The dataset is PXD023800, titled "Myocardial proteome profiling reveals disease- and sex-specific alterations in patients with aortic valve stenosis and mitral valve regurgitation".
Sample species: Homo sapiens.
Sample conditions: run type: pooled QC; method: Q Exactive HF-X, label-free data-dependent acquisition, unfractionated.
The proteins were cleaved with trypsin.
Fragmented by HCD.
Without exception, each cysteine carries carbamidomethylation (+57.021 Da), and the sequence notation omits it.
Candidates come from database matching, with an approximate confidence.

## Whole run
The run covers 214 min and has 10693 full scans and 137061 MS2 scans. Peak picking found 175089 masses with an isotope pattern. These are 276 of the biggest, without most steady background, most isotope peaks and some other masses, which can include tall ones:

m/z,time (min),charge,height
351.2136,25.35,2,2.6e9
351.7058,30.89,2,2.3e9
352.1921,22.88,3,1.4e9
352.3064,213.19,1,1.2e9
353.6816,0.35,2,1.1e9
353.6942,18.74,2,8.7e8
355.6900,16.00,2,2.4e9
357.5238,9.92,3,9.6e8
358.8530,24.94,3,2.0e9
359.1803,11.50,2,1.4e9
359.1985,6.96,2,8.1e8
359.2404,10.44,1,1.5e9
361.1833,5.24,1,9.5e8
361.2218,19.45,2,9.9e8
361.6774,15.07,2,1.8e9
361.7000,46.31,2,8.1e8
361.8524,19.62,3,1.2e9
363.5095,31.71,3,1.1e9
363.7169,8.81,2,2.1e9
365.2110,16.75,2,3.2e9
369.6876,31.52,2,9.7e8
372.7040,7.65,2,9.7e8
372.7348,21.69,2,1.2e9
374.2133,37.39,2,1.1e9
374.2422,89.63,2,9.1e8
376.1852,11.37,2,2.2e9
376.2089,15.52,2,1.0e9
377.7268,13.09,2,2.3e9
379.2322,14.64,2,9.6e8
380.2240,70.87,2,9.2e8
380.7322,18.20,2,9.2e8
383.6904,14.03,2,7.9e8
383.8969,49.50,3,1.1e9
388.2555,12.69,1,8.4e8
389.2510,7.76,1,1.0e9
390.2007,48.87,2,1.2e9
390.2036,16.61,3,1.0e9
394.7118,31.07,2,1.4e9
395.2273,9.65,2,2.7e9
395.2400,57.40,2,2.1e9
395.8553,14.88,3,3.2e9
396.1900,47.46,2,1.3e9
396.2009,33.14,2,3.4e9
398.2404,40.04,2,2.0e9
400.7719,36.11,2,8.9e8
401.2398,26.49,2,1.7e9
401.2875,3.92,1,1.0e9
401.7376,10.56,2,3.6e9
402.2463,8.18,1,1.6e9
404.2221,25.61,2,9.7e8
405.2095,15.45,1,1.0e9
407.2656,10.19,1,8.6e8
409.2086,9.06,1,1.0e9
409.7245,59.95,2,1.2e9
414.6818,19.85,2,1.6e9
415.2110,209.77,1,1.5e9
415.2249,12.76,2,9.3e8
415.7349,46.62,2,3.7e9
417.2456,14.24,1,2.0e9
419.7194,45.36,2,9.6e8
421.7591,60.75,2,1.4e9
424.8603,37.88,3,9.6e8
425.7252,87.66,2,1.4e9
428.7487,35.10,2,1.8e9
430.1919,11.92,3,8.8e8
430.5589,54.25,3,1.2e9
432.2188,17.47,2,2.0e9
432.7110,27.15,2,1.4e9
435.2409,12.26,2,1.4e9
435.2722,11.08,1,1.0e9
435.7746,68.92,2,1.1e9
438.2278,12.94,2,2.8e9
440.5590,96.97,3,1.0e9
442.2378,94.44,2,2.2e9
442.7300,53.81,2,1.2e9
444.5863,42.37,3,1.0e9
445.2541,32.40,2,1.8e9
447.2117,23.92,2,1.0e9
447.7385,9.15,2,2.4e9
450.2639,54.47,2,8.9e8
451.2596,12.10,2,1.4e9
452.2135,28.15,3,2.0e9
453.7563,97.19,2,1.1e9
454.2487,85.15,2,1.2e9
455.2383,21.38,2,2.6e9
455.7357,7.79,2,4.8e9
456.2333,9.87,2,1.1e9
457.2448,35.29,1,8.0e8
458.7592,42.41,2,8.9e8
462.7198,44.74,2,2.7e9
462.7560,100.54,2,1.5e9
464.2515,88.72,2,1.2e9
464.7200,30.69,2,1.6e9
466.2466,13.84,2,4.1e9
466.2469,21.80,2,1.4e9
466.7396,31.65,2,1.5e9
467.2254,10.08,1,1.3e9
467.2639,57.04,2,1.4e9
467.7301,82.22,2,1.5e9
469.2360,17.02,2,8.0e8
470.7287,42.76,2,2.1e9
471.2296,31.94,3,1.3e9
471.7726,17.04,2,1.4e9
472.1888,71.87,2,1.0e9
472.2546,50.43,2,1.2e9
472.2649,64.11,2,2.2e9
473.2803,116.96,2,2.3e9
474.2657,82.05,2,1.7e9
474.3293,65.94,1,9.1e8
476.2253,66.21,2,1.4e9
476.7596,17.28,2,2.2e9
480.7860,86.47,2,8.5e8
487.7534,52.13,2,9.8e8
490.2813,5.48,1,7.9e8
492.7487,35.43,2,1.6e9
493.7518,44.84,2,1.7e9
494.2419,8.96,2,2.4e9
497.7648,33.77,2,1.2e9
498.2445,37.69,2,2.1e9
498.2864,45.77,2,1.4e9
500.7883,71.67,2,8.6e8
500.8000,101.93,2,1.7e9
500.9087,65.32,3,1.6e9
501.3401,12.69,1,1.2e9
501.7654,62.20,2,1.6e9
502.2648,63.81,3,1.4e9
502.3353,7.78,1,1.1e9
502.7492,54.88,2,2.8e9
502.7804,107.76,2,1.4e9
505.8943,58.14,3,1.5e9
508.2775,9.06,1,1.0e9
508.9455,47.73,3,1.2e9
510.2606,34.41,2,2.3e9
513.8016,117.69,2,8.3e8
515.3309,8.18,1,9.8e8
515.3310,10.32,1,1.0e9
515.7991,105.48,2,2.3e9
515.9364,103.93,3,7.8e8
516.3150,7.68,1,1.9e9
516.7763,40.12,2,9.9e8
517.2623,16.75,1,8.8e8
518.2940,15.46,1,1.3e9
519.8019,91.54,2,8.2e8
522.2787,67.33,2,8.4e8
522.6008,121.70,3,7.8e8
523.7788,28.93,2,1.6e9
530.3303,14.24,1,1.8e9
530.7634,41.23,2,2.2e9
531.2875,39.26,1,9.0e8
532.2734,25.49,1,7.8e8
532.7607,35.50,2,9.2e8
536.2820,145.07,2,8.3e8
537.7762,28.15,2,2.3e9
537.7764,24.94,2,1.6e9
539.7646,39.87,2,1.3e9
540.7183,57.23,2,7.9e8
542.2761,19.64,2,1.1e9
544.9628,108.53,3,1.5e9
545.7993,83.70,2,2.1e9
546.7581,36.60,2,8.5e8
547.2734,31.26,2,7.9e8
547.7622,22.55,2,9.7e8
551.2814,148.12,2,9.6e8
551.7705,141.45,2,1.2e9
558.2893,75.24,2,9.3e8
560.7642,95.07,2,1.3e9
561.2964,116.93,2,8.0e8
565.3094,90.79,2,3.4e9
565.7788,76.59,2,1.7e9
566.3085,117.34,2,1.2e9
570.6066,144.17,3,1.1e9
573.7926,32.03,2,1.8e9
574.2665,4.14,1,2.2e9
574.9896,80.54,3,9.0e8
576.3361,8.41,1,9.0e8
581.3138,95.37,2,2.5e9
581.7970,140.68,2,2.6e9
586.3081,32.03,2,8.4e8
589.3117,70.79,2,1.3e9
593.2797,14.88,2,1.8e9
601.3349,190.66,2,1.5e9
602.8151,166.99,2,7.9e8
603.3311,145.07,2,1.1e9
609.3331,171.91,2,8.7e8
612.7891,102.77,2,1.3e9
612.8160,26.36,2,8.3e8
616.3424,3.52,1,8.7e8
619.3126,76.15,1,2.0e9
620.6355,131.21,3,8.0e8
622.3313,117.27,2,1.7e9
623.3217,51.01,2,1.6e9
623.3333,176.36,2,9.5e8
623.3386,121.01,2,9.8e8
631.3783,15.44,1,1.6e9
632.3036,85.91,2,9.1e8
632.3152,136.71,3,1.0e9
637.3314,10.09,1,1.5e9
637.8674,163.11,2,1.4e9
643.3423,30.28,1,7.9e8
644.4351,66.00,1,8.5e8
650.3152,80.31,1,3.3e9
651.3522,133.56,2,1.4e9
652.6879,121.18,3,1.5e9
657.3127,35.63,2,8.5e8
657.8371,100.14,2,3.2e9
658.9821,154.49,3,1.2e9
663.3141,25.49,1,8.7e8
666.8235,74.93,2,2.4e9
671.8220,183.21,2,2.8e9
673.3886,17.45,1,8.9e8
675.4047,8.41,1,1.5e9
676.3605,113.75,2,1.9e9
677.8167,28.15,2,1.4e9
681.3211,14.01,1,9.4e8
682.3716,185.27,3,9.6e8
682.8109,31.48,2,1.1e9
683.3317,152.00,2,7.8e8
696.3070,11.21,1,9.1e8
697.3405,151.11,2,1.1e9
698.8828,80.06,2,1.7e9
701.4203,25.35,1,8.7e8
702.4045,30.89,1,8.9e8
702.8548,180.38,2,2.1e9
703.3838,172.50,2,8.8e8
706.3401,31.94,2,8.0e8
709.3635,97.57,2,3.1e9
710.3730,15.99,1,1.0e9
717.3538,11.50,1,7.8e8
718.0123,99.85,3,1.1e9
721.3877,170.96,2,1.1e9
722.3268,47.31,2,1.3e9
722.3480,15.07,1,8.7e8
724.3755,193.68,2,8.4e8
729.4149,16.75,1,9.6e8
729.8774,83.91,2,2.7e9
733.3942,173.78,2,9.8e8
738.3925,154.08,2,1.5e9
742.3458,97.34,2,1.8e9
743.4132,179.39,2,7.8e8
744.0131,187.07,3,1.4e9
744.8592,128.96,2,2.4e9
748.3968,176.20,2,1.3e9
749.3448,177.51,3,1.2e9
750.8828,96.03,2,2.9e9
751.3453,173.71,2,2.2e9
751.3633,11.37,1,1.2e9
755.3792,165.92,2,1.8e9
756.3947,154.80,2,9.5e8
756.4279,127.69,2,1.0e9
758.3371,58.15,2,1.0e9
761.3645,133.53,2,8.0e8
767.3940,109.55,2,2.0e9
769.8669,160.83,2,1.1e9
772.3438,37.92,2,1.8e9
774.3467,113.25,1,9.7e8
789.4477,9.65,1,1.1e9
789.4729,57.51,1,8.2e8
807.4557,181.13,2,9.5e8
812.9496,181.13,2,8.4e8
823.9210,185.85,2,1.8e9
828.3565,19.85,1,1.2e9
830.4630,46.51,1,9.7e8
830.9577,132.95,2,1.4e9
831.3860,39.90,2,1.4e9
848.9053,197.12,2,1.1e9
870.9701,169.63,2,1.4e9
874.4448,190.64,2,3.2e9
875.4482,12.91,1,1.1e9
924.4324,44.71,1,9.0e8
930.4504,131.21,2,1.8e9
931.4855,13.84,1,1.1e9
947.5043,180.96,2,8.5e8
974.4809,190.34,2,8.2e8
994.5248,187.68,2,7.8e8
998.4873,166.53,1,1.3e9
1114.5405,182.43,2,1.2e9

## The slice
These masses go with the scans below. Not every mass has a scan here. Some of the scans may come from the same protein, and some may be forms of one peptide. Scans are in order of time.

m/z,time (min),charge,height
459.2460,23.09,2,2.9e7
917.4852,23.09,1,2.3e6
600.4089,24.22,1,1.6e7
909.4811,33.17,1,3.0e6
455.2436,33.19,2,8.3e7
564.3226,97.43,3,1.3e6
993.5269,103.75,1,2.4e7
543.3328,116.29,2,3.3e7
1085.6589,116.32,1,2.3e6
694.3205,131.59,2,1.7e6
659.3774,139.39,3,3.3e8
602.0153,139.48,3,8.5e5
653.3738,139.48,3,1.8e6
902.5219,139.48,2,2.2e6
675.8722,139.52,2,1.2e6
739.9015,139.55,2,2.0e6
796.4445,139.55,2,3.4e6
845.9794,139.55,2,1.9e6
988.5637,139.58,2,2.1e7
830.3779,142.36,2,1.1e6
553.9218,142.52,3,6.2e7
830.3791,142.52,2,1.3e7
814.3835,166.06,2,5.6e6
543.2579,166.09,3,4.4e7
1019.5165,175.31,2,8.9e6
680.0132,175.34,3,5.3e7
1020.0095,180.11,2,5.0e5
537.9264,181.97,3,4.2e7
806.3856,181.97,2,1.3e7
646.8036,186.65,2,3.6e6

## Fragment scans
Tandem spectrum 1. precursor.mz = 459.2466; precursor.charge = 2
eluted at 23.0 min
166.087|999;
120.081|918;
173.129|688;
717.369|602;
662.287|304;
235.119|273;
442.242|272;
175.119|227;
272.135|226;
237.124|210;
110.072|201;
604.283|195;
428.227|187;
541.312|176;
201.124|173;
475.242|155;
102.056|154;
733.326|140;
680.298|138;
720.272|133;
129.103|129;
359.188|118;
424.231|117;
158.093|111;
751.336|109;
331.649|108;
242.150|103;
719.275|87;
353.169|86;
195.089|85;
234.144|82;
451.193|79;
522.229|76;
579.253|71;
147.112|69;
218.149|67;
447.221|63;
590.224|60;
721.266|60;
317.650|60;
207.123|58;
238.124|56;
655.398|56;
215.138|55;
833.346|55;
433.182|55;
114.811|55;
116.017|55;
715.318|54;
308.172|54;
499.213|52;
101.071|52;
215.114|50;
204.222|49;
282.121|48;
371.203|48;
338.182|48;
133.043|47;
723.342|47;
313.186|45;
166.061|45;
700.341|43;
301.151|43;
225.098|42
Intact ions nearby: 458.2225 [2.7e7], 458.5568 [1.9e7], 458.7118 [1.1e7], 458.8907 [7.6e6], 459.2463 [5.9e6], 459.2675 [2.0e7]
Plausible peptides:
1) TVLEHYR	0.99
Protein: Myosin-binding protein C, cardiac-type (MYBPC3, Q14896)
Assigned peaks: 175.12 is y1; 338.18 is y2; 475.24 is y3; 604.28 is y4; 717.37 is y5; 359.19 is y5^2; 201.12 is b2; 158.09 is y1-NH3; 700.34 is y5-NH3; 173.13 is a2; 102.06 is E immonium; 110.07 is H immonium

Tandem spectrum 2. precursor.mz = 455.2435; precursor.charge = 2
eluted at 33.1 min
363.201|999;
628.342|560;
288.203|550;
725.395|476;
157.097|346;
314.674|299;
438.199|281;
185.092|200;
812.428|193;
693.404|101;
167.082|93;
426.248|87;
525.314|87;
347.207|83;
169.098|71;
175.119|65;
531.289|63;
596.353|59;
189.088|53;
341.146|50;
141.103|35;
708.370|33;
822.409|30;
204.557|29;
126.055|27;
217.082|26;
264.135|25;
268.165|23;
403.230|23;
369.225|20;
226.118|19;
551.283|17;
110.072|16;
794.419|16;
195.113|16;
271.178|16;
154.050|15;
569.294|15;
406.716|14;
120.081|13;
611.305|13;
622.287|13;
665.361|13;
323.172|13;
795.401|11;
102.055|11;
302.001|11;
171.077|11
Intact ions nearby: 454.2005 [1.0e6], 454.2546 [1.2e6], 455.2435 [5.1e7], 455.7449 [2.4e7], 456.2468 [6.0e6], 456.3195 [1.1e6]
Plausible peptides:
1) PSPPQDLR	0.99
Protein: Myosin-binding protein C, cardiac-type (MYBPC3, Q14896)
Assigned peaks: 175.12 is y1; 288.20 is y2; 403.23 is y3; 531.29 is y4; 628.34 is y5; 314.67 is y5^2; 725.40 is y6; 363.20 is y6^2; 812.43 is y7; 406.72 is y7^2; 185.09 is b2; 622.29 is b6; 271.18 is y2-NH3; 708.37 is y6-NH3; 794.42 is y7-H2O; 795.40 is y7-NH3; 167.08 is b2-H2O; 264.14 is b3-H2O; 157.10 is a2; 195.11 is int(PP); 226.12 is int(PQ); 323.17 is int(PPQ); 341.15 is int(PQD); 438.20 is int(PPQD); 551.28 is int(PPQDL)

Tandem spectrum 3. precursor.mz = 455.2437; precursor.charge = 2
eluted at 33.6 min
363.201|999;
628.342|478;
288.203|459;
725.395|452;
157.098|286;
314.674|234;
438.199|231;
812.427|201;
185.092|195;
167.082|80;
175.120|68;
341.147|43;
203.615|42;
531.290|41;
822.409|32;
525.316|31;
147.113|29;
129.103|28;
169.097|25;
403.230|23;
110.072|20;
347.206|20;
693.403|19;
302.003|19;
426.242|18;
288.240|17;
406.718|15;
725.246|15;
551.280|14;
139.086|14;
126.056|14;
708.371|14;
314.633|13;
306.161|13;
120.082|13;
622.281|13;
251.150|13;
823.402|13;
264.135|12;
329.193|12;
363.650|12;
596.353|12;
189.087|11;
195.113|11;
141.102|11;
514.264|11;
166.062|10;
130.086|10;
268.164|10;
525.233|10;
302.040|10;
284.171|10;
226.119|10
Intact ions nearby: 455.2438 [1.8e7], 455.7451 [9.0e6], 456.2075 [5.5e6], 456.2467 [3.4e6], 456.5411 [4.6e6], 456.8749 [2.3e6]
Same precursor as scan 2. Shared peaks include that scan's y3, y4, y5, y5^2, y6, y6^2, y7 and y7^2.
Plausible peptides:
1) PSPPQDLR	0.99
Protein: Myosin-binding protein C, cardiac-type (MYBPC3, Q14896)
Assigned peaks: 175.12 is y1; 288.20 is y2; 403.23 is y3; 531.29 is y4; 628.34 is y5; 314.67 is y5^2; 725.40 is y6; 363.20 is y6^2; 812.43 is y7; 406.72 is y7^2; 185.09 is b2; 622.28 is b6; 514.26 is y4-NH3; 306.16 is y5-NH3^2; 708.37 is y6-NH3; 167.08 is b2-H2O; 264.14 is b3-H2O; 157.10 is a2; 195.11 is int(PP); 226.12 is int(PQ); 341.15 is int(PQD); 438.20 is int(PPQD); 551.28 is int(PPQDL)

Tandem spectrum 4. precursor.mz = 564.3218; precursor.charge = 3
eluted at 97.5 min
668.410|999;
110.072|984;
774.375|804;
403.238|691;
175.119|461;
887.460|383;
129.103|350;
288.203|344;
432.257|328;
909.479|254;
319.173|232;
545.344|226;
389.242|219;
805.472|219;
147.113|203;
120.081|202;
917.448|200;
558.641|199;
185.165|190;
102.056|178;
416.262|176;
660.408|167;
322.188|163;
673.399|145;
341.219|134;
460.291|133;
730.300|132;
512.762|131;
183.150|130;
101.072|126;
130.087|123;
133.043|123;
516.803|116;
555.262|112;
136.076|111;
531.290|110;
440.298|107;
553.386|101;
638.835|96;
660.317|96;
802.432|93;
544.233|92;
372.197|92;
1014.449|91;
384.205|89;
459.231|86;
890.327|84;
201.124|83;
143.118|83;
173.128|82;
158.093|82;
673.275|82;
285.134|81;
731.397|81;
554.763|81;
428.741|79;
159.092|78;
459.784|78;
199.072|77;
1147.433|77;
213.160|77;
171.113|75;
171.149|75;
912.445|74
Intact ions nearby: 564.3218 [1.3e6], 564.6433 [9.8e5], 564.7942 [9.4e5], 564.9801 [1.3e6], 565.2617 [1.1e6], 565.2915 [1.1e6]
Relative to scan 3, this peptide measures about 781.47 Da heavier. Recurring here: that scan's y1, y2 and y4.
Plausible peptides:
1) VLQVVDKPSPPQDLR	0.99
Protein: Myosin-binding protein C, cardiac-type (MYBPC3, Q14896)
Assigned peaks: 175.12 is y1; 288.20 is y2; 531.29 is y4; 909.48 is y8; 213.16 is b2; 341.22 is b3; 158.09 is y1-NH3; 731.40 is y13-NH3^2; 185.17 is a2; 558.64 is precursor-NH3^3; 101.07 is Q immonium

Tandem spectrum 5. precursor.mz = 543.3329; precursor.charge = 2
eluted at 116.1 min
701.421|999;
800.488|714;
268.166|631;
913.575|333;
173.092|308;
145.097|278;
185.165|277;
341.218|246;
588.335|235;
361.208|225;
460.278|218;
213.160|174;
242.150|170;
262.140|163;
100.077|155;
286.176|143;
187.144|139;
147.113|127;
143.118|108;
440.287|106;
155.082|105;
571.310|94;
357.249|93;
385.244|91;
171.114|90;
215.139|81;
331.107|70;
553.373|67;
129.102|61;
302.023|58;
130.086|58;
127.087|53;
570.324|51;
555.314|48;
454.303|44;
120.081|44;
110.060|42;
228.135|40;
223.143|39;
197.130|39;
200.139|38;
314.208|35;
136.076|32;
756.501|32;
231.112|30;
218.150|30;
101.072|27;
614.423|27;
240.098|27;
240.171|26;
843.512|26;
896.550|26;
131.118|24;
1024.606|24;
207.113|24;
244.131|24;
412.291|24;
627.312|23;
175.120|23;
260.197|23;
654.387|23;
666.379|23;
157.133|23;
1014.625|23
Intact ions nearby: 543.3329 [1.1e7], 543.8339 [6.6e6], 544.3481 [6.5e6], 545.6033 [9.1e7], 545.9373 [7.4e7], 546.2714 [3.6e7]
Plausible peptides:
1) ATLVLQVVDK	0.99
Protein: Myosin-binding protein C, cardiac-type (MYBPC3, Q14896)
Assigned peaks: 147.11 is y1; 262.14 is y2; 361.21 is y3; 460.28 is y4; 588.34 is y5; 701.42 is y6; 800.49 is y7; 913.58 is y8; 1014.63 is y9; 173.09 is b2; 286.18 is b3; 385.24 is b4; 129.10 is y1-H2O; 130.09 is y1-NH3; 244.13 is y2-H2O; 570.32 is y5-H2O; 571.31 is y5-NH3; 896.55 is y8-NH3; 155.08 is b2-H2O; 268.17 is b3-H2O; 145.10 is a2; 357.25 is a4; 185.17 is int(LV-CO); 187.14 is int(TL-CO); 197.13 is int(TL-H2O); 200.14 is int(QV-CO); 213.16 is int(LV); 215.14 is int(TL); 228.14 is int(QV); 242.15 is int(LQ); 314.21 is int(TLV); 341.22 is int(VLQ); 440.29 is int(VLQV); 454.30 is int(LVLQ); 101.07 is Q immonium

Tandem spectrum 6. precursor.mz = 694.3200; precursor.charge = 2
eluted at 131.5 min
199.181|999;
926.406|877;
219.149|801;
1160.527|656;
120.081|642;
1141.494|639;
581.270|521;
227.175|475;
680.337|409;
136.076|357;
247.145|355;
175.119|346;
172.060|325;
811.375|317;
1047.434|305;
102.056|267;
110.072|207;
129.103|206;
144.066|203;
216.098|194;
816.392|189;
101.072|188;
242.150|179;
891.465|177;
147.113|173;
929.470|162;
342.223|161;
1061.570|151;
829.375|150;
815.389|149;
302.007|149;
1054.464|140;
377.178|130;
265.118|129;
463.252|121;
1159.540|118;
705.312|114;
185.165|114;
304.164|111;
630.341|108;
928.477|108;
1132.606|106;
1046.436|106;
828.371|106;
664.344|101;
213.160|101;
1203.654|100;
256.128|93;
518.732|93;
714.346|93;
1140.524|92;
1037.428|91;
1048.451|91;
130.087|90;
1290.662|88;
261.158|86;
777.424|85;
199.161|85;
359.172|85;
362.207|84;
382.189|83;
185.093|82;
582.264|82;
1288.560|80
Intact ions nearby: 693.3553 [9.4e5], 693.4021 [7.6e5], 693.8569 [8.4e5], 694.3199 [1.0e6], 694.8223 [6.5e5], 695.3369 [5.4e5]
Plausible peptides:
1) VFSQN[Deamidated]MVGFSDR	0.99
Protein: Myosin-binding protein C, cardiac-type (MYBPC3, Q14896)
Assigned peaks: 175.12 is y1; 377.18 is y3; 581.27 is y5; 680.34 is y6; 811.38 is y7; 926.41 is y8; 1054.46 is y9; 1141.49 is y10; 1288.56 is y11; 247.15 is b2; 359.17 is y3-H2O; 1037.43 is y9-NH3; 518.73 is y9-H2O^2; 219.15 is a2; 304.16 is int(VGF); 101.07 is Q immonium; 120.08 is F immonium

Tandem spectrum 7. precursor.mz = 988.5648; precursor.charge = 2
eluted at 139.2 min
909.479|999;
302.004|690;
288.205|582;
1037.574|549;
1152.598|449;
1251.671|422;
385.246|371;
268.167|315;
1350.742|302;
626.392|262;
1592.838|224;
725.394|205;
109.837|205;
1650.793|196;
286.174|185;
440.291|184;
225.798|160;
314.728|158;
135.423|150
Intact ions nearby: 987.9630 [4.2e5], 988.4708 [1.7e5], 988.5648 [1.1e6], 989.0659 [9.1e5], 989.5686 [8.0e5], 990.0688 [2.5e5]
Against scan 4, the neutral mass is about 285.17 Da heavier. The peaks in common include that scan's y2 and y8. Shifted by that mass: that scan's b3 to 626.39 (b6 here).
Plausible peptides:
1) ATLVLQVVDKPSPPQDLR	0.99
Protein: Myosin-binding protein C, cardiac-type (MYBPC3, Q14896)
Assigned peaks: 288.21 is y2; 725.39 is y6; 909.48 is y8; 1037.57 is y9; 1152.60 is y10; 1251.67 is y11; 1350.74 is y12; 286.17 is b3; 385.25 is b4; 626.39 is b6; 268.17 is b3-H2O; 440.29 is int(VLQV)

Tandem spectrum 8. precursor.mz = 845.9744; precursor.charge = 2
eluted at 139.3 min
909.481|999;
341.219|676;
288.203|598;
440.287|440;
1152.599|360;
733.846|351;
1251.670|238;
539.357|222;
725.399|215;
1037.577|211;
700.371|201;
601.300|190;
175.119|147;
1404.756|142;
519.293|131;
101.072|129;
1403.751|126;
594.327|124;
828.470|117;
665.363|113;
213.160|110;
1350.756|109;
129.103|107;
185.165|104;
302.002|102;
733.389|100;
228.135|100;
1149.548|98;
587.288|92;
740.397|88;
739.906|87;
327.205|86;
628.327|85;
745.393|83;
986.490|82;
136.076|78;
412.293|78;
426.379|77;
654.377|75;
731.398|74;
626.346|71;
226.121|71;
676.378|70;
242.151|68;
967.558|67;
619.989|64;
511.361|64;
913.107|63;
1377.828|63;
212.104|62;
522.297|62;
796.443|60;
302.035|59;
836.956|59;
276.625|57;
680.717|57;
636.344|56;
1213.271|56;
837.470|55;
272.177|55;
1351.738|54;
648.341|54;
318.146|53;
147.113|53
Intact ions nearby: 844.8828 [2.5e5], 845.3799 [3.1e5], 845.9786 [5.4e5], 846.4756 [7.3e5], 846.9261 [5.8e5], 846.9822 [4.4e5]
Same neutral mass as scan 4, in a different charge state, but 42 min later. Shared peaks include scan 4's b2, b3, y1, y2 and y8.
Plausible peptides:
1) VLQVVDKPSPPQDLR	0.90
Protein: Myosin-binding protein C, cardiac-type (MYBPC3, Q14896)
Assigned peaks: 175.12 is y1; 288.20 is y2; 725.40 is y6; 909.48 is y8; 1037.58 is y9; 519.29 is y9^2; 1152.60 is y10; 1251.67 is y11; 626.35 is y11^2; 1350.76 is y12; 739.91 is y13^2; 796.44 is y14^2; 213.16 is b2; 341.22 is b3; 440.29 is b4; 539.36 is b5; 654.38 is b6; 1403.75 is b13; 731.40 is y13-NH3^2; 185.17 is a2; 412.29 is a4; 511.36 is a5; 837.47 is precursor-NH3^2; 226.12 is int(PQ); 228.14 is int(QV); 242.15 is int(LQ); 327.21 is int(QVV); 101.07 is Q immonium; 1404.76 is b13 isotope

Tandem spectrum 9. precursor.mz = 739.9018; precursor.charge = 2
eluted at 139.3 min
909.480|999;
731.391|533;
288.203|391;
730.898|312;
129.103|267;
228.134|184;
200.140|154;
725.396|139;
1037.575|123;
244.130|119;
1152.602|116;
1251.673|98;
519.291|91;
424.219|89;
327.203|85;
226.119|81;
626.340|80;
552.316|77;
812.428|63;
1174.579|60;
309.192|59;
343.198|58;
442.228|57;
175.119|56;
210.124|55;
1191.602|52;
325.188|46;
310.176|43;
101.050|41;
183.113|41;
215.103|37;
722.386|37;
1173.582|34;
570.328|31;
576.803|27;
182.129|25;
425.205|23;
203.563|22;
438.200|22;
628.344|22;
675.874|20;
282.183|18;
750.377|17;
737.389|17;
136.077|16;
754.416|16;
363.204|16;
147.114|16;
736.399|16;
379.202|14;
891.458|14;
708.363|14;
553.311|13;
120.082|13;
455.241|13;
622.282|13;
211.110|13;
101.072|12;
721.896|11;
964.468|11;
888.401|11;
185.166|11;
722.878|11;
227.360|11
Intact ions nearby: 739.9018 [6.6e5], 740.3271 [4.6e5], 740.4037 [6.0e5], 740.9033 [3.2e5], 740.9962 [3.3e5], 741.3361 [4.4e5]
Compared with scan 8, this peptide measures about 212.15 Da lighter. The two peak together, so the shorter may have broken off the longer in the ion source. Shared peaks include scan 8's y2, y6, y8, y9, y9^2, y10, y11 and y11^2. Shifted by that mass: that scan's b4 to 228.13 (b2 here), b5 to 327.20 (b3 here), b6 to 442.23 (b4 here), b13 to 1191.60 (b11 here).
Plausible peptides:
1) QVVDKPSPPQDLR	0.99
Protein: Myosin-binding protein C, cardiac-type (MYBPC3, Q14896)
Assigned peaks: 175.12 is y1; 288.20 is y2; 628.34 is y5; 725.40 is y6; 363.20 is y6^2; 812.43 is y7; 909.48 is y8; 455.24 is y8^2; 1037.58 is y9; 519.29 is y9^2; 1152.60 is y10; 576.80 is y10^2; 1251.67 is y11; 626.34 is y11^2; 675.87 is y12^2; 228.13 is b2; 327.20 is b3; 442.23 is b4; 570.33 is b5; 754.42 is b7; 1191.60 is b11; 708.36 is y6-NH3; 210.12 is b2-H2O; 211.11 is b2-NH3; 309.19 is b3-H2O; 310.18 is b3-NH3; 424.22 is b4-H2O; 425.21 is b4-NH3; 552.32 is b5-H2O; 325.19 is b6-H2O^2; 736.40 is b7-H2O; 737.39 is b7-NH3; 1173.58 is b11-H2O; 1174.58 is b11-NH3; 101.07 is a1; 200.14 is a2; 730.90 is precursor-H2O^2; 731.39 is precursor-NH3^2; 215.10 is int(VD); 226.12 is int(PQ); 244.13 is int(DK); 343.20 is int(VDK); 438.20 is int(PPQD); 622.28 is int(PSPPQD)

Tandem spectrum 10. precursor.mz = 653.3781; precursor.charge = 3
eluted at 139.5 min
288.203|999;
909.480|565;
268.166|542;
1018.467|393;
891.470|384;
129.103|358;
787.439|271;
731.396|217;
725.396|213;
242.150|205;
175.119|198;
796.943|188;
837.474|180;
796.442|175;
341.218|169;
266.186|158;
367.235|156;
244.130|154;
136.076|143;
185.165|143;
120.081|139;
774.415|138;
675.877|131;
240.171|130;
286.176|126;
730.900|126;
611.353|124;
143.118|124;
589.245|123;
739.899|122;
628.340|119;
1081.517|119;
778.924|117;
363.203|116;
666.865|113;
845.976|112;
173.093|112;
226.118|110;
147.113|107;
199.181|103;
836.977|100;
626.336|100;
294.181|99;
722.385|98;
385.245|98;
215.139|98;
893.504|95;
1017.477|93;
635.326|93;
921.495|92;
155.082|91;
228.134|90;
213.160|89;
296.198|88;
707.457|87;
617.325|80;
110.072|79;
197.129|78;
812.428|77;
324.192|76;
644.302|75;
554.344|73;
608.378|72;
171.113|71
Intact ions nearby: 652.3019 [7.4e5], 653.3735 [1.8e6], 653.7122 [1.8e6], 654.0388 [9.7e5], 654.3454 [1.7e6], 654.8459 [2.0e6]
Plausible peptides: unknown

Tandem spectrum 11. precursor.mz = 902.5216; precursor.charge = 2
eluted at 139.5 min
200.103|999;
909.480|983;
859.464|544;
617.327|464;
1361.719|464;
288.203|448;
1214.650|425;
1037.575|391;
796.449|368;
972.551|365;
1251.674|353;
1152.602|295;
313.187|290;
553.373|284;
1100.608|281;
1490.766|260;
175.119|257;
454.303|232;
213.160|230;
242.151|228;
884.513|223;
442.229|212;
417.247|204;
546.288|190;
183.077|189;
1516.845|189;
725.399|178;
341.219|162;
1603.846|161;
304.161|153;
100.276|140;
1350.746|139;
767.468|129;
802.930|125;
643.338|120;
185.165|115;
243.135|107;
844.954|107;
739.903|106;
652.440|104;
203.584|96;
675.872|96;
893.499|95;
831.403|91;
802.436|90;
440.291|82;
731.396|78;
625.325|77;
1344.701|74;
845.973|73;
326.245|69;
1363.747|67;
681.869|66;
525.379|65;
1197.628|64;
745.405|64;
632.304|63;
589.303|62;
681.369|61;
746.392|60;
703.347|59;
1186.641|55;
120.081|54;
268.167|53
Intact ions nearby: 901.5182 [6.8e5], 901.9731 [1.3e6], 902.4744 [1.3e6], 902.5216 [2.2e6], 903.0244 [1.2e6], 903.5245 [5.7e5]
Against scan 4, this peptide measures about 113.09 Da heavier. Shared peaks include that scan's y1, y2 and y8. Moved by the same mass: that scan's b2 to 326.25 (b3 here), b3 to 454.30 (b4 here).
Plausible peptides:
1) LVLQVVDKPSPPQDLR	0.99
Protein: Myosin-binding protein C, cardiac-type (MYBPC3, Q14896)
Assigned peaks: 175.12 is y1; 288.20 is y2; 725.40 is y6; 909.48 is y8; 1037.58 is y9; 1152.60 is y10; 1251.67 is y11; 1350.75 is y12; 675.87 is y12^2; 739.90 is y13^2; 796.45 is y14^2; 845.97 is y15^2; 213.16 is b2; 326.25 is b3; 454.30 is b4; 553.37 is b5; 652.44 is b6; 767.47 is b7; 1516.85 is b14; 617.33 is y11-H2O^2; 731.40 is y13-NH3^2; 185.17 is a2; 525.38 is a5; 242.15 is int(LQ); 313.19 is int(KPS); 341.22 is int(VLQ); 440.29 is int(VLQV); 442.23 is int(QVVD)

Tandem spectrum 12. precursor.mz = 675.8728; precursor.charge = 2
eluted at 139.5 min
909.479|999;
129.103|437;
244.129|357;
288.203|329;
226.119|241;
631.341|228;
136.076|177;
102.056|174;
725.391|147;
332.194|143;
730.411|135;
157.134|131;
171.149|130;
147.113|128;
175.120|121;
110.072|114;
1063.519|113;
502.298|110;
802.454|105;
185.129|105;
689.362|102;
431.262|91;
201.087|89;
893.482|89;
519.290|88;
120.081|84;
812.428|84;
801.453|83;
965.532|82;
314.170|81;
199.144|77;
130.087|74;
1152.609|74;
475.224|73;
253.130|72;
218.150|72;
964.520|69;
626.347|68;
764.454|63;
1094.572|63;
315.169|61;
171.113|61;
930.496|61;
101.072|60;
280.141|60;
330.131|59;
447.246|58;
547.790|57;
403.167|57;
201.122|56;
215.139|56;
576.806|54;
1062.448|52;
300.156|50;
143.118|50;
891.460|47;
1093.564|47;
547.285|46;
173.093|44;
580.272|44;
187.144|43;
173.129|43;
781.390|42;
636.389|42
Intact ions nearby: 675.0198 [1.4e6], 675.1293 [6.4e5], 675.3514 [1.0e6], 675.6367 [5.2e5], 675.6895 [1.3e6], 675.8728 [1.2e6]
Relative to scan 9, the neutral mass is about 128.06 Da lighter. The two peak together, so the shorter may have broken off the longer in the ion source. Recurring here: that scan's y1, y2, y6, y7, y8, y9^2, y10 and y10^2. Shifted by that mass: scan 9's b3 to 199.14 (b2 here), b4 to 314.17 (b3 here), b7 to 626.35 (b6 here).
Plausible peptides:
1) VVDKPSPPQDLR	0.99
Protein: Myosin-binding protein C, cardiac-type (MYBPC3, Q14896)
Assigned peaks: 175.12 is y1; 288.20 is y2; 725.39 is y6; 812.43 is y7; 909.48 is y8; 519.29 is y9^2; 1152.61 is y10; 576.81 is y10^2; 199.14 is b2; 314.17 is b3; 626.35 is b6; 891.46 is y8-H2O; 802.45 is b8-H2O; 930.50 is b9-H2O; 171.15 is a2; 101.07 is Q immonium

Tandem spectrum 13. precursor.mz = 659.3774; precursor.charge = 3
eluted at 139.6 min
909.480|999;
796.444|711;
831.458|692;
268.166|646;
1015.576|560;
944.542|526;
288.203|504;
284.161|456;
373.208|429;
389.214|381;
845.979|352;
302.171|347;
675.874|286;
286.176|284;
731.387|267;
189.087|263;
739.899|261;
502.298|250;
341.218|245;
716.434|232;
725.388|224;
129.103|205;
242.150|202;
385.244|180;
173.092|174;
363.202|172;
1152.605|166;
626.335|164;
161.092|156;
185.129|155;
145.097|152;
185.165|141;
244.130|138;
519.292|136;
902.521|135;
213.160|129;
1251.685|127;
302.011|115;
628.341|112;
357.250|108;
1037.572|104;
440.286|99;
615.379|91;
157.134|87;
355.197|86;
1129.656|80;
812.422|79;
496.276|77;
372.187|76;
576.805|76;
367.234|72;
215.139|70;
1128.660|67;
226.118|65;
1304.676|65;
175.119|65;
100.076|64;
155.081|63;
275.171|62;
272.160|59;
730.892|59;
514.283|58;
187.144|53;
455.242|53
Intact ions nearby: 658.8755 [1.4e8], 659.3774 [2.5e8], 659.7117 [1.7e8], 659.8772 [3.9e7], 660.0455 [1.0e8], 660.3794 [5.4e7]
The same neutral mass as scan 7, at another charge and at about the same time. Shared peaks include scan 7's b3, b4, y2, y6, y8, y9, y10 and y11.
Plausible peptides:
1) ATLVLQVVDKPSPPQDLR	0.99
Protein: Myosin-binding protein C, cardiac-type (MYBPC3, Q14896)
Assigned peaks: 175.12 is y1; 288.20 is y2; 628.34 is y5; 725.39 is y6; 363.20 is y6^2; 812.42 is y7; 909.48 is y8; 455.24 is y8^2; 1037.57 is y9; 519.29 is y9^2; 1152.61 is y10; 576.81 is y10^2; 1251.69 is y11; 626.34 is y11^2; 675.87 is y12^2; 739.90 is y13^2; 796.44 is y14^2; 845.98 is y15^2; 902.52 is y16^2; 173.09 is b2; 286.18 is b3; 385.24 is b4; 730.89 is y13-H2O^2; 731.39 is y13-NH3^2; 944.54 is y17-NH3^2; 155.08 is b2-H2O; 268.17 is b3-H2O; 367.23 is b4-H2O; 145.10 is a2; 357.25 is a4; 185.17 is int(LV-CO); 187.14 is int(TL-CO); 213.16 is int(LV); 215.14 is int(TL); 226.12 is int(PQ); 242.15 is int(LQ); 244.13 is int(DK); 341.22 is int(VLQ); 440.29 is int(VLQV)
Apparently also in the isolation window: TSIAIDTIINQK [z=2] - 189.09 is b2; 275.17 is y2; 302.17 is b3; 373.21 is b4; 389.21 is y3; 502.30 is y4; 615.38 is y5; 716.43 is y6; 831.46 is y7; 1015.58 is y9; 1128.66 is y10

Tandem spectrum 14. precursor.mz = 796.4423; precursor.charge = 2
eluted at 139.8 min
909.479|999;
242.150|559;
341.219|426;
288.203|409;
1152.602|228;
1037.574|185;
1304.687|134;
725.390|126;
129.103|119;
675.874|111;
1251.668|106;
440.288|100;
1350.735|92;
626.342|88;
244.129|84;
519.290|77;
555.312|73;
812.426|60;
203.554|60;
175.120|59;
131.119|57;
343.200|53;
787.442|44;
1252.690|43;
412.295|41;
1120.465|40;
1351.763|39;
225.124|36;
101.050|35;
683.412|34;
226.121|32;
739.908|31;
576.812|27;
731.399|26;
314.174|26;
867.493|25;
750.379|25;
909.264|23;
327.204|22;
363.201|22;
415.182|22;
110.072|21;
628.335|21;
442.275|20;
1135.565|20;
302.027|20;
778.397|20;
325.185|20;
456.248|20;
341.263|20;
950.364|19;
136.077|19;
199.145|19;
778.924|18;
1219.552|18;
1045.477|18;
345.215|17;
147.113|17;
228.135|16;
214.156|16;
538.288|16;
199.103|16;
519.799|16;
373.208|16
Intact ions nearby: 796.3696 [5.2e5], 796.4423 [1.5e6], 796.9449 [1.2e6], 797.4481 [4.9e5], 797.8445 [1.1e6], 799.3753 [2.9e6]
Compared with scan 8, this peptide measures about 99.06 Da lighter. The two peak together, so the shorter may have broken off the longer in the ion source. The peaks in common include scan 8's y8, y9, y9^2, y10, y11, y11^2, y12 and y13^2. Shifted by that mass: that scan's b3 to 242.15 (b2 here), b4 to 341.22 (b3 here), b5 to 440.29 (b4 here), b6 to 555.31 (b5 here), b13 to 1304.69 (b12 here).
Plausible peptides:
1) LQVVDKPSPPQDLR	0.99
Protein: Myosin-binding protein C, cardiac-type (MYBPC3, Q14896)
Assigned peaks: 175.12 is y1; 288.20 is y2; 628.34 is y5; 725.39 is y6; 812.43 is y7; 909.48 is y8; 1037.57 is y9; 519.29 is y9^2; 1152.60 is y10; 576.81 is y10^2; 1251.67 is y11; 626.34 is y11^2; 1350.74 is y12; 675.87 is y12^2; 739.91 is y13^2; 242.15 is b2; 341.22 is b3; 440.29 is b4; 555.31 is b5; 683.41 is b6; 867.49 is b8; 1304.69 is b12; 1135.57 is y10-NH3; 225.12 is b2-NH3; 538.29 is b5-NH3; 214.16 is a2; 412.30 is a4; 787.44 is precursor-H2O^2; 199.15 is int(VV); 226.12 is int(PQ); 228.14 is int(QV); 244.13 is int(DK); 314.17 is int(VVD); 327.20 is int(QVV); 343.20 is int(VDK)

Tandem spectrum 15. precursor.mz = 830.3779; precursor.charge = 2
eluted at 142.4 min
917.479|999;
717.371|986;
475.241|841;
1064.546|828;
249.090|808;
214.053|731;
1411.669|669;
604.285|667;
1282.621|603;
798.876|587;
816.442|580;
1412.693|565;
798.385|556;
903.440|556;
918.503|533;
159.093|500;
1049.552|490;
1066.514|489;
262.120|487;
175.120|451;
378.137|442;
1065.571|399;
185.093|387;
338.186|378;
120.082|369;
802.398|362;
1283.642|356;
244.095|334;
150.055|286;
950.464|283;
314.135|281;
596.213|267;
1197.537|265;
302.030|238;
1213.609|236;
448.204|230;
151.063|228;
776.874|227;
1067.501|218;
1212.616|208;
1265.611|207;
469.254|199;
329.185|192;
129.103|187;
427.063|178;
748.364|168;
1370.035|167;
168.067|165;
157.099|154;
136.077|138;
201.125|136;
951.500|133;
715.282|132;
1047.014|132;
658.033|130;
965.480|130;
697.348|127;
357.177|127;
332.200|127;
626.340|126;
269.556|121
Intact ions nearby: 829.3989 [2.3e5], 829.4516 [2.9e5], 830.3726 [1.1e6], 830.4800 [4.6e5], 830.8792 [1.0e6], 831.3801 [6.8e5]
Against scan 1, this peptide measures about 742.26 Da heavier. Shared peaks include that scan's y1, y2, y3, y4 and y5.
Plausible peptides:
1) TM[Oxidation]EW[Dioxidation]FTVLEHYR	0.90
Protein: Myosin-binding protein C, cardiac-type (MYBPC3, Q14896)
Assigned peaks: 175.12 is y1; 338.19 is y2; 475.24 is y3; 604.29 is y4; 717.37 is y5; 816.44 is y6; 917.48 is y7; 1064.55 is y8; 1282.62 is y9; 1411.67 is y10; 249.09 is b2; 378.14 is b3; 596.21 is b4; 1265.61 is y9-NH3; 185.09 is b2-CH4SO; 314.14 is b3-CH4SO; 798.39 is precursor-CH4SO^2; 201.13 is int(TV); 120.08 is F immonium; 136.08 is Y immonium; 159.09 is W immonium

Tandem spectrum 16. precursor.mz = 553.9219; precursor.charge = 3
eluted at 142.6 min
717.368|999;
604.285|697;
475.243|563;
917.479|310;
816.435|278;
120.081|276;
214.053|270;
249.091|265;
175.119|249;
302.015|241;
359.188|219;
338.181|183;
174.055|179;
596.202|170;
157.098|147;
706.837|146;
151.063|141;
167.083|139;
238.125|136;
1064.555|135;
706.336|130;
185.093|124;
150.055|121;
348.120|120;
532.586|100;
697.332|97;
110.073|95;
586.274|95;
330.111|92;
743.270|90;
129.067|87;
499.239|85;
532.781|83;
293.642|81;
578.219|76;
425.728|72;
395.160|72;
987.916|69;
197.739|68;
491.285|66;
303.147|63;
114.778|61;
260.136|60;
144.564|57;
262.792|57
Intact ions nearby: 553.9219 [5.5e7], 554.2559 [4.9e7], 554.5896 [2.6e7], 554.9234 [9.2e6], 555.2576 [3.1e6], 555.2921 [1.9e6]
The same neutral mass as scan 15, at another charge and at about the same time. Recurring here: that scan's y1, y2, y3, y4, y5, y6, y7 and y8.
Plausible peptides:
1) TM[Oxidation]EW[Dioxidation]FTVLEHYR	0.90
Protein: Myosin-binding protein C, cardiac-type (MYBPC3, Q14896)
Assigned peaks: 175.12 is y1; 338.18 is y2; 475.24 is y3; 238.13 is y3^2; 604.29 is y4; 717.37 is y5; 359.19 is y5^2; 816.44 is y6; 917.48 is y7; 1064.56 is y8; 532.78 is y8^2; 706.34 is y10^2; 249.09 is b2; 596.20 is b4; 743.27 is b5; 586.27 is y4-H2O; 293.64 is y4-H2O^2; 697.33 is y10-H2O^2; 185.09 is b2-CH4SO; 532.59 is precursor-CH4SO^3; 330.11 is int(EW[Dioxidation]-H2O); 348.12 is int(EW[Dioxidation]); 110.07 is H immonium; 120.08 is F immonium; 706.84 is y10^2 isotope

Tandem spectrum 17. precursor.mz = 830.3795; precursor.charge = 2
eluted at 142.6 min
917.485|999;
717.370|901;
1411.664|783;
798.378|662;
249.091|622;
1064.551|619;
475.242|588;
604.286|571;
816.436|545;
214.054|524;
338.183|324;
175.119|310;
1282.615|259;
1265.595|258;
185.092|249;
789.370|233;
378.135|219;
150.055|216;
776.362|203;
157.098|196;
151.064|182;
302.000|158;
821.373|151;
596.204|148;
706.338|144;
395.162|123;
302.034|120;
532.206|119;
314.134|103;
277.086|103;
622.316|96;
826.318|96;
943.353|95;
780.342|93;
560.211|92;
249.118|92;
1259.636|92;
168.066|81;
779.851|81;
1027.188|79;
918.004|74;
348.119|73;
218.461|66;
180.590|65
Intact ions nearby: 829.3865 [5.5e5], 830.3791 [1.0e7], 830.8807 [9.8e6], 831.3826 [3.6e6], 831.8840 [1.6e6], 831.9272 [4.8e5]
Same neutral mass as scan 16, at another charge and at about the same time. Recurring here: scan 16's y2, y3, y4, y5, y6, y7, y8 and y10^2.
Plausible peptides:
1) TM[Oxidation]EW[Dioxidation]FTVLEHYR	0.90
Protein: Myosin-binding protein C, cardiac-type (MYBPC3, Q14896)
Assigned peaks: 175.12 is y1; 338.18 is y2; 475.24 is y3; 604.29 is y4; 717.37 is y5; 816.44 is y6; 917.49 is y7; 1064.55 is y8; 1282.62 is y9; 1411.66 is y10; 706.34 is y10^2; 779.85 is y11^2; 249.09 is b2; 378.14 is b3; 596.20 is b4; 1265.60 is y9-NH3; 185.09 is b2-CH4SO; 314.13 is b3-CH4SO; 532.21 is b4-CH4SO; 826.32 is b6-H2O; 798.38 is precursor-CH4SO^2; 821.37 is precursor-H2O^2; 277.09 is int(M[Oxidation]E); 348.12 is int(EW[Dioxidation])

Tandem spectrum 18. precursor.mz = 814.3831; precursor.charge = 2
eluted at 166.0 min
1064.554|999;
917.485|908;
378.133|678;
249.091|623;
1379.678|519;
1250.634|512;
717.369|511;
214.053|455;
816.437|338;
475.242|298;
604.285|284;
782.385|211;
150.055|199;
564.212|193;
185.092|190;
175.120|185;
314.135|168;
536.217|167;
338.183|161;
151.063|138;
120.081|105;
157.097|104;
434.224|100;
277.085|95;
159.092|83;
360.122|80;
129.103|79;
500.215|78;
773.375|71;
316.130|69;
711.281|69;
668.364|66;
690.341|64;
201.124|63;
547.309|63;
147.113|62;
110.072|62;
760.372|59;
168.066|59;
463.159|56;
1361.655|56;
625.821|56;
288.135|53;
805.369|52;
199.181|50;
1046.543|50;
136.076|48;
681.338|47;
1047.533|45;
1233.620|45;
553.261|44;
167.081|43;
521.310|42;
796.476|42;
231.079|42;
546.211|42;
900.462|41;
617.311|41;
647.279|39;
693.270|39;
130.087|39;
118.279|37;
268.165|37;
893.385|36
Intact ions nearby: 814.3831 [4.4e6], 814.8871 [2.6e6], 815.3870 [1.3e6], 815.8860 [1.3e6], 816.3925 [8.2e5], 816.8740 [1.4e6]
Relative to scan 15, the neutral mass is about 31.99 Da lighter. Recurring here: that scan's y1, y2, y3, y4, y5, y6, y7 and y8. Shifted by that mass: scan 15's b4 to 564.21, y9 to 1250.63, y10 to 1379.68.
Plausible peptides:
1) TM[Oxidation]EWFTVLEHYR	0.99
Protein: Myosin-binding protein C, cardiac-type (MYBPC3, Q14896)
Assigned peaks: 175.12 is y1; 338.18 is y2; 475.24 is y3; 604.29 is y4; 717.37 is y5; 816.44 is y6; 917.49 is y7; 1064.55 is y8; 1250.63 is y9; 625.82 is y9^2; 1379.68 is y10; 690.34 is y10^2; 249.09 is b2; 378.13 is b3; 564.21 is b4; 711.28 is b5; 900.46 is y7-NH3; 1046.54 is y8-H2O; 1047.53 is y8-NH3; 617.31 is y9-NH3^2; 1361.66 is y10-H2O; 681.34 is y10-H2O^2; 185.09 is b2-CH4SO; 231.08 is b2-H2O; 314.14 is b3-CH4SO; 360.12 is b3-H2O; 500.22 is b4-CH4SO; 647.28 is b5-CH4SO; 693.27 is b5-H2O; 893.39 is b7-H2O; 536.22 is a4; 782.39 is precursor-CH4SO^2; 201.12 is int(TV); 277.09 is int(M[Oxidation]E); 288.14 is int(EW-CO); 316.13 is int(EW); 110.07 is H immonium; 120.08 is F immonium; 136.08 is Y immonium; 159.09 is W immonium

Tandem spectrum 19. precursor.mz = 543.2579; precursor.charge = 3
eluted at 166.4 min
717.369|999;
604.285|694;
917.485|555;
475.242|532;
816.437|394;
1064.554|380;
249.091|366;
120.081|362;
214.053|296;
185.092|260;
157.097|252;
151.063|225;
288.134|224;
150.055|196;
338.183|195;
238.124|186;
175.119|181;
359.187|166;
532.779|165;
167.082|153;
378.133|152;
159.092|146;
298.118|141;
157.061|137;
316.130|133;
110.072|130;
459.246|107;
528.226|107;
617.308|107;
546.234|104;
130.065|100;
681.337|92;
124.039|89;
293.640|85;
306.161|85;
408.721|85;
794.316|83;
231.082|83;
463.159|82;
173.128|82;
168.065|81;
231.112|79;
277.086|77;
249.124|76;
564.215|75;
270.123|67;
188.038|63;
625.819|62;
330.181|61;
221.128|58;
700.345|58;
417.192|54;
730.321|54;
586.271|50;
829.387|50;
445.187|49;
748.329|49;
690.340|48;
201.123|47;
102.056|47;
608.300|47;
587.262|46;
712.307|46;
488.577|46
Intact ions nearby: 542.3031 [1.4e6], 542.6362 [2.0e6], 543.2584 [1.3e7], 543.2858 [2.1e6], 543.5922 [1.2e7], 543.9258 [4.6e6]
Same neutral mass as scan 18, at another charge and at about the same time. Shared peaks include that scan's y3, y4, y5, y6, y7, y8, y9^2 and y10^2.
Plausible peptides:
1) TM[Oxidation]EWFTVLEHYR	0.99
Protein: Myosin-binding protein C, cardiac-type (MYBPC3, Q14896)
Assigned peaks: 175.12 is y1; 338.18 is y2; 475.24 is y3; 238.12 is y3^2; 604.29 is y4; 717.37 is y5; 359.19 is y5^2; 816.44 is y6; 408.72 is y6^2; 917.49 is y7; 459.25 is y7^2; 1064.55 is y8; 532.78 is y8^2; 625.82 is y9^2; 690.34 is y10^2; 249.09 is b2; 378.13 is b3; 564.22 is b4; 586.27 is y4-H2O; 587.26 is y4-NH3; 293.64 is y4-H2O^2; 700.35 is y5-NH3; 617.31 is y9-NH3^2; 681.34 is y10-H2O^2; 185.09 is b2-CH4SO; 231.08 is b2-H2O; 748.33 is b6-CH4SO; 794.32 is b6-H2O; 173.13 is int(TV-CO); 201.12 is int(TV); 221.13 is int(FT-CO); 231.11 is int(FT-H2O); 249.12 is int(FT); 277.09 is int(M[Oxidation]E); 288.13 is int(EW-CO); 298.12 is int(EW-H2O); 316.13 is int(EW); 102.06 is E immonium; 110.07 is H immonium; 120.08 is F immonium; 159.09 is W immonium

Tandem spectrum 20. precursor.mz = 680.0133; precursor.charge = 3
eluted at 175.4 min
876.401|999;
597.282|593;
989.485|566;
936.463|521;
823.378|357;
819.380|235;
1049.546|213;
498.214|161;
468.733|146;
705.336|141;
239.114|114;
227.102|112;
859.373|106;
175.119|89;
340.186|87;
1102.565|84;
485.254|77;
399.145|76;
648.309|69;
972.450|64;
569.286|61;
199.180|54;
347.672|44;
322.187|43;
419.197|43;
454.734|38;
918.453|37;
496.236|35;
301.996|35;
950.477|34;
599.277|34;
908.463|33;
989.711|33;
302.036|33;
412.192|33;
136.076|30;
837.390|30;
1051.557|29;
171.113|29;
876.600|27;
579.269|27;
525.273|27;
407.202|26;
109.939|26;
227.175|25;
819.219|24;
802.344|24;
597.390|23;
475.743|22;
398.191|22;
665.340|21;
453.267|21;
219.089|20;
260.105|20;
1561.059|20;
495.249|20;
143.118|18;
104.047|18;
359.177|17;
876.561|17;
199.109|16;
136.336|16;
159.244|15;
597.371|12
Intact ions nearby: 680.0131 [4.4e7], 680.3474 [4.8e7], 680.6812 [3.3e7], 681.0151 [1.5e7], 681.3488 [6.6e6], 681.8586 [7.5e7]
Plausible peptides:
1) THCVVPELIIGNGYYFR	0.99
Protein: Myosin-binding protein C, cardiac-type (MYBPC3, Q14896)
Assigned peaks: 175.12 is y1; 322.19 is y2; 485.25 is y3; 648.31 is y4; 705.34 is y5; 819.38 is y6; 876.40 is y7; 989.49 is y8; 495.25 is y8^2; 1102.57 is y9; 239.11 is b2; 399.15 is b3; 498.21 is b4; 597.28 is b5; 347.67 is b6^2; 823.38 is b7; 412.19 is b7^2; 936.46 is b8; 468.73 is b8^2; 1049.55 is b9; 525.27 is b9^2; 859.37 is y7-NH3; 972.45 is y8-NH3; 579.27 is b5-H2O; 918.45 is b8-H2O; 569.29 is a5; 908.46 is a8; 143.12 is int(IG-CO); 171.11 is int(IG); 199.11 is int(PE-CO); 199.18 is int(LI-CO); 227.10 is int(PE); 227.18 is int(LI); 260.11 is int(CV); 340.19 is int(PEL); 359.18 is int(CVV); 496.24 is int(HCVV); 136.08 is Y immonium

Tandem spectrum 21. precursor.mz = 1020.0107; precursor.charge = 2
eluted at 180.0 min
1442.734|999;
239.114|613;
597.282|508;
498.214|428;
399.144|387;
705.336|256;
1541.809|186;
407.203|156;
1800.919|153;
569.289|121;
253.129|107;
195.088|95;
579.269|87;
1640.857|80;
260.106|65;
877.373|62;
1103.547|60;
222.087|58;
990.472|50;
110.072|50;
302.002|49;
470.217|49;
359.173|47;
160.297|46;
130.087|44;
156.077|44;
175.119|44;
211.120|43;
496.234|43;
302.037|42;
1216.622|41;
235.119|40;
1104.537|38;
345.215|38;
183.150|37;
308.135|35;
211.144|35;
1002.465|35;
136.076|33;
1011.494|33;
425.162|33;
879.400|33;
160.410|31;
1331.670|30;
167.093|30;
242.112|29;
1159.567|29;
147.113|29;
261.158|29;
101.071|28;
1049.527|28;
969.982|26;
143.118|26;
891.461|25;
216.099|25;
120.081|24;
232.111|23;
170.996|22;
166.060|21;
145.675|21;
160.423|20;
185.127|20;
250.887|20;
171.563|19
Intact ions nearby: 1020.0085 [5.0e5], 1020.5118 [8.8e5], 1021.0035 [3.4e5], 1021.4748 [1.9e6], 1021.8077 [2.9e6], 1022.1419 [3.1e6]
Compared with scan 20, the neutral mass is about 0.99 Da heavier. Shared peaks include that scan's b2, b3, b4, b5, b9, y1 and y5. Moved by the same mass: scan 20's y7 to 877.37, y8 to 990.47, y9 to 1103.55.
Plausible peptides:
1) THCVVPELIIGN[Deamidated]GYYFR	0.98
Protein: Myosin-binding protein C, cardiac-type (MYBPC3, Q14896)
Assigned peaks: 175.12 is y1; 705.34 is y5; 877.37 is y7; 990.47 is y8; 1103.55 is y9; 1216.62 is y10; 1442.73 is y12; 1541.81 is y13; 1640.86 is y14; 1800.92 is y15; 239.11 is b2; 399.14 is b3; 498.21 is b4; 597.28 is b5; 1049.53 is b9; 579.27 is b5-H2O; 211.12 is a2; 470.22 is a4; 569.29 is a5; 1011.49 is precursor-NH3^2; 232.11 is int(CV-CO); 260.11 is int(CV); 359.17 is int(CVV); 496.23 is int(HCVV); 110.07 is H immonium; 120.08 is F immonium; 136.08 is Y immonium

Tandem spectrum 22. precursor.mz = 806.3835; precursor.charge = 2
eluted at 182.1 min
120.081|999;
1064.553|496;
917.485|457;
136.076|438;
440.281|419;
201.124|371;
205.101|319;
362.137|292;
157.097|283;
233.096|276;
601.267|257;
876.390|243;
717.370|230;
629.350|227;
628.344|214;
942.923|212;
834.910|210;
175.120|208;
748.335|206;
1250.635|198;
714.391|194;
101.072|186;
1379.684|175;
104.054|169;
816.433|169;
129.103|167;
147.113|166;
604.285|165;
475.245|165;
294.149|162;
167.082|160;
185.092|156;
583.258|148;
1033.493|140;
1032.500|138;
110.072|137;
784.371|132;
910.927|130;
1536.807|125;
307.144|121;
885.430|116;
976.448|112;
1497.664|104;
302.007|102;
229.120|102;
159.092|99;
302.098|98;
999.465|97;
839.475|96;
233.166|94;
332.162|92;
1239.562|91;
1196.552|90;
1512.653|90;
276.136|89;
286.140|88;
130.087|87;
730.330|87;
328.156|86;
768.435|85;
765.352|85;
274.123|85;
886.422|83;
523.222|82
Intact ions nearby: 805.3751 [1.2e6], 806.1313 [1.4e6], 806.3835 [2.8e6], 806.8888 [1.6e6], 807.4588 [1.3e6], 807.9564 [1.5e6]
Against scan 18, the neutral mass is about 16.00 Da lighter. The peaks in common include scan 18's y3, y4, y5, y6, y7, y8, y9 and y10. Moved by the same mass: scan 18's b2 to 233.10, b3 to 362.14.
Plausible peptides:
1) TMEWFTVLEHYR	0.99
Protein: Myosin-binding protein C, cardiac-type (MYBPC3, Q14896)
Assigned peaks: 175.12 is y1; 475.25 is y3; 604.29 is y4; 717.37 is y5; 816.43 is y6; 917.49 is y7; 1064.55 is y8; 1250.64 is y9; 1379.68 is y10; 233.10 is b2; 362.14 is b3; 205.10 is a2; 201.12 is int(TV); 104.05 is M immonium; 110.07 is H immonium; 120.08 is F immonium; 136.08 is Y immonium; 159.09 is W immonium

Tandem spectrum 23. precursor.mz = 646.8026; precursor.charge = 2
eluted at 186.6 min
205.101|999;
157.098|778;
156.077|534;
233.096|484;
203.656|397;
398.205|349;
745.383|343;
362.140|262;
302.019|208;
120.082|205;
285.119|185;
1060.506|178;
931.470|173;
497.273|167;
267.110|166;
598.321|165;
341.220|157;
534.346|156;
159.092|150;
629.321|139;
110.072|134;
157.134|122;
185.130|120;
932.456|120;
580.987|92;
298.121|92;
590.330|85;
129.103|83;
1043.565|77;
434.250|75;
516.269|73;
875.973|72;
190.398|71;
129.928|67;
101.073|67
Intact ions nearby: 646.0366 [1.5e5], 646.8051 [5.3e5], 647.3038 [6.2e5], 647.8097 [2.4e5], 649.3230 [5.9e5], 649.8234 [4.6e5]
Against scan 22, the neutral mass is about 319.16 Da lighter. Recurring here: that scan's b2 and b3. Moved by the same mass: scan 22's y3 to 156.08 (y1 here), y4 to 285.12 (y2 here), y5 to 398.21 (y3 here), y6 to 497.27 (y4 here), y7 to 598.32 (y5 here).
Plausible peptides:
1) TMEWFTVLEH	0.99
Protein: Myosin-binding protein C, cardiac-type (MYBPC3, Q14896)
Assigned peaks: 156.08 is y1; 285.12 is y2; 398.21 is y3; 497.27 is y4; 598.32 is y5; 745.38 is y6; 931.47 is y7; 1060.51 is y8; 233.10 is b2; 362.14 is b3; 267.11 is y2-H2O; 205.10 is a2; 110.07 is H immonium; 120.08 is F immonium; 159.09 is W immonium

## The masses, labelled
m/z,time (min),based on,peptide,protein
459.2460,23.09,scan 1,TVLEHYR,MYBPC3
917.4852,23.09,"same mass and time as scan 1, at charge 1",TVLEHYR,MYBPC3
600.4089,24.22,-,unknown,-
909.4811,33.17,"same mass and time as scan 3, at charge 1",PSPPQDLR,MYBPC3
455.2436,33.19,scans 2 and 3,PSPPQDLR,MYBPC3
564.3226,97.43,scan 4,VLQVVDKPSPPQDLR,MYBPC3
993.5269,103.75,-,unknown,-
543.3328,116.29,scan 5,ATLVLQVVDK,MYBPC3
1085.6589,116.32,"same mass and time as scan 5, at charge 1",ATLVLQVVDK,MYBPC3
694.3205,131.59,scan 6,VFSQN[Deamidated]MVGFSDR,MYBPC3
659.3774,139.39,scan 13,ATLVLQVVDKPSPPQDLR,MYBPC3
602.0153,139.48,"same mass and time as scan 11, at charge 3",LVLQVVDKPSPPQDLR,MYBPC3
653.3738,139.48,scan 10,unknown,-
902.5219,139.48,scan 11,LVLQVVDKPSPPQDLR,MYBPC3
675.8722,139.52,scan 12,VVDKPSPPQDLR,MYBPC3
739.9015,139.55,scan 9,QVVDKPSPPQDLR,MYBPC3
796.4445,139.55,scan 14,LQVVDKPSPPQDLR,MYBPC3
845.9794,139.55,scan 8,VLQVVDKPSPPQDLR,MYBPC3
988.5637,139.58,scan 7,ATLVLQVVDKPSPPQDLR,MYBPC3
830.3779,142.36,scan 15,TM[Oxidation]EW[Dioxidation]FTVLEHYR,MYBPC3
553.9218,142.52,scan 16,TM[Oxidation]EW[Dioxidation]FTVLEHYR,MYBPC3
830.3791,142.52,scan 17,TM[Oxidation]EW[Dioxidation]FTVLEHYR,MYBPC3
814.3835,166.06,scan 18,TM[Oxidation]EWFTVLEHYR,MYBPC3
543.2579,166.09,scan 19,TM[Oxidation]EWFTVLEHYR,MYBPC3
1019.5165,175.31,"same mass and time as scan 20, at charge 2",THCVVPELIIGNGYYFR,MYBPC3
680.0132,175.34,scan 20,THCVVPELIIGNGYYFR,MYBPC3
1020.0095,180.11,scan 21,THCVVPELIIGN[Deamidated]GYYFR,MYBPC3
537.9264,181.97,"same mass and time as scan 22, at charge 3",TMEWFTVLEHYR,MYBPC3
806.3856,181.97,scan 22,TMEWFTVLEHYR,MYBPC3
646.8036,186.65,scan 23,TMEWFTVLEH,MYBPC3

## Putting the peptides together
- Scans 1, 2, 3, 4, 5, 6, 7, 8, 9, 11, 12, 13, 14, 15, 16, 17, 18, 19, 20, 21, 22 and 23: 13 peptides of Myosin-binding protein C, cardiac-type (MYBPC3, Q14896). These scans cover residues 1056-1073, 1109-1120 and 1122-1150 of its 1274 residues.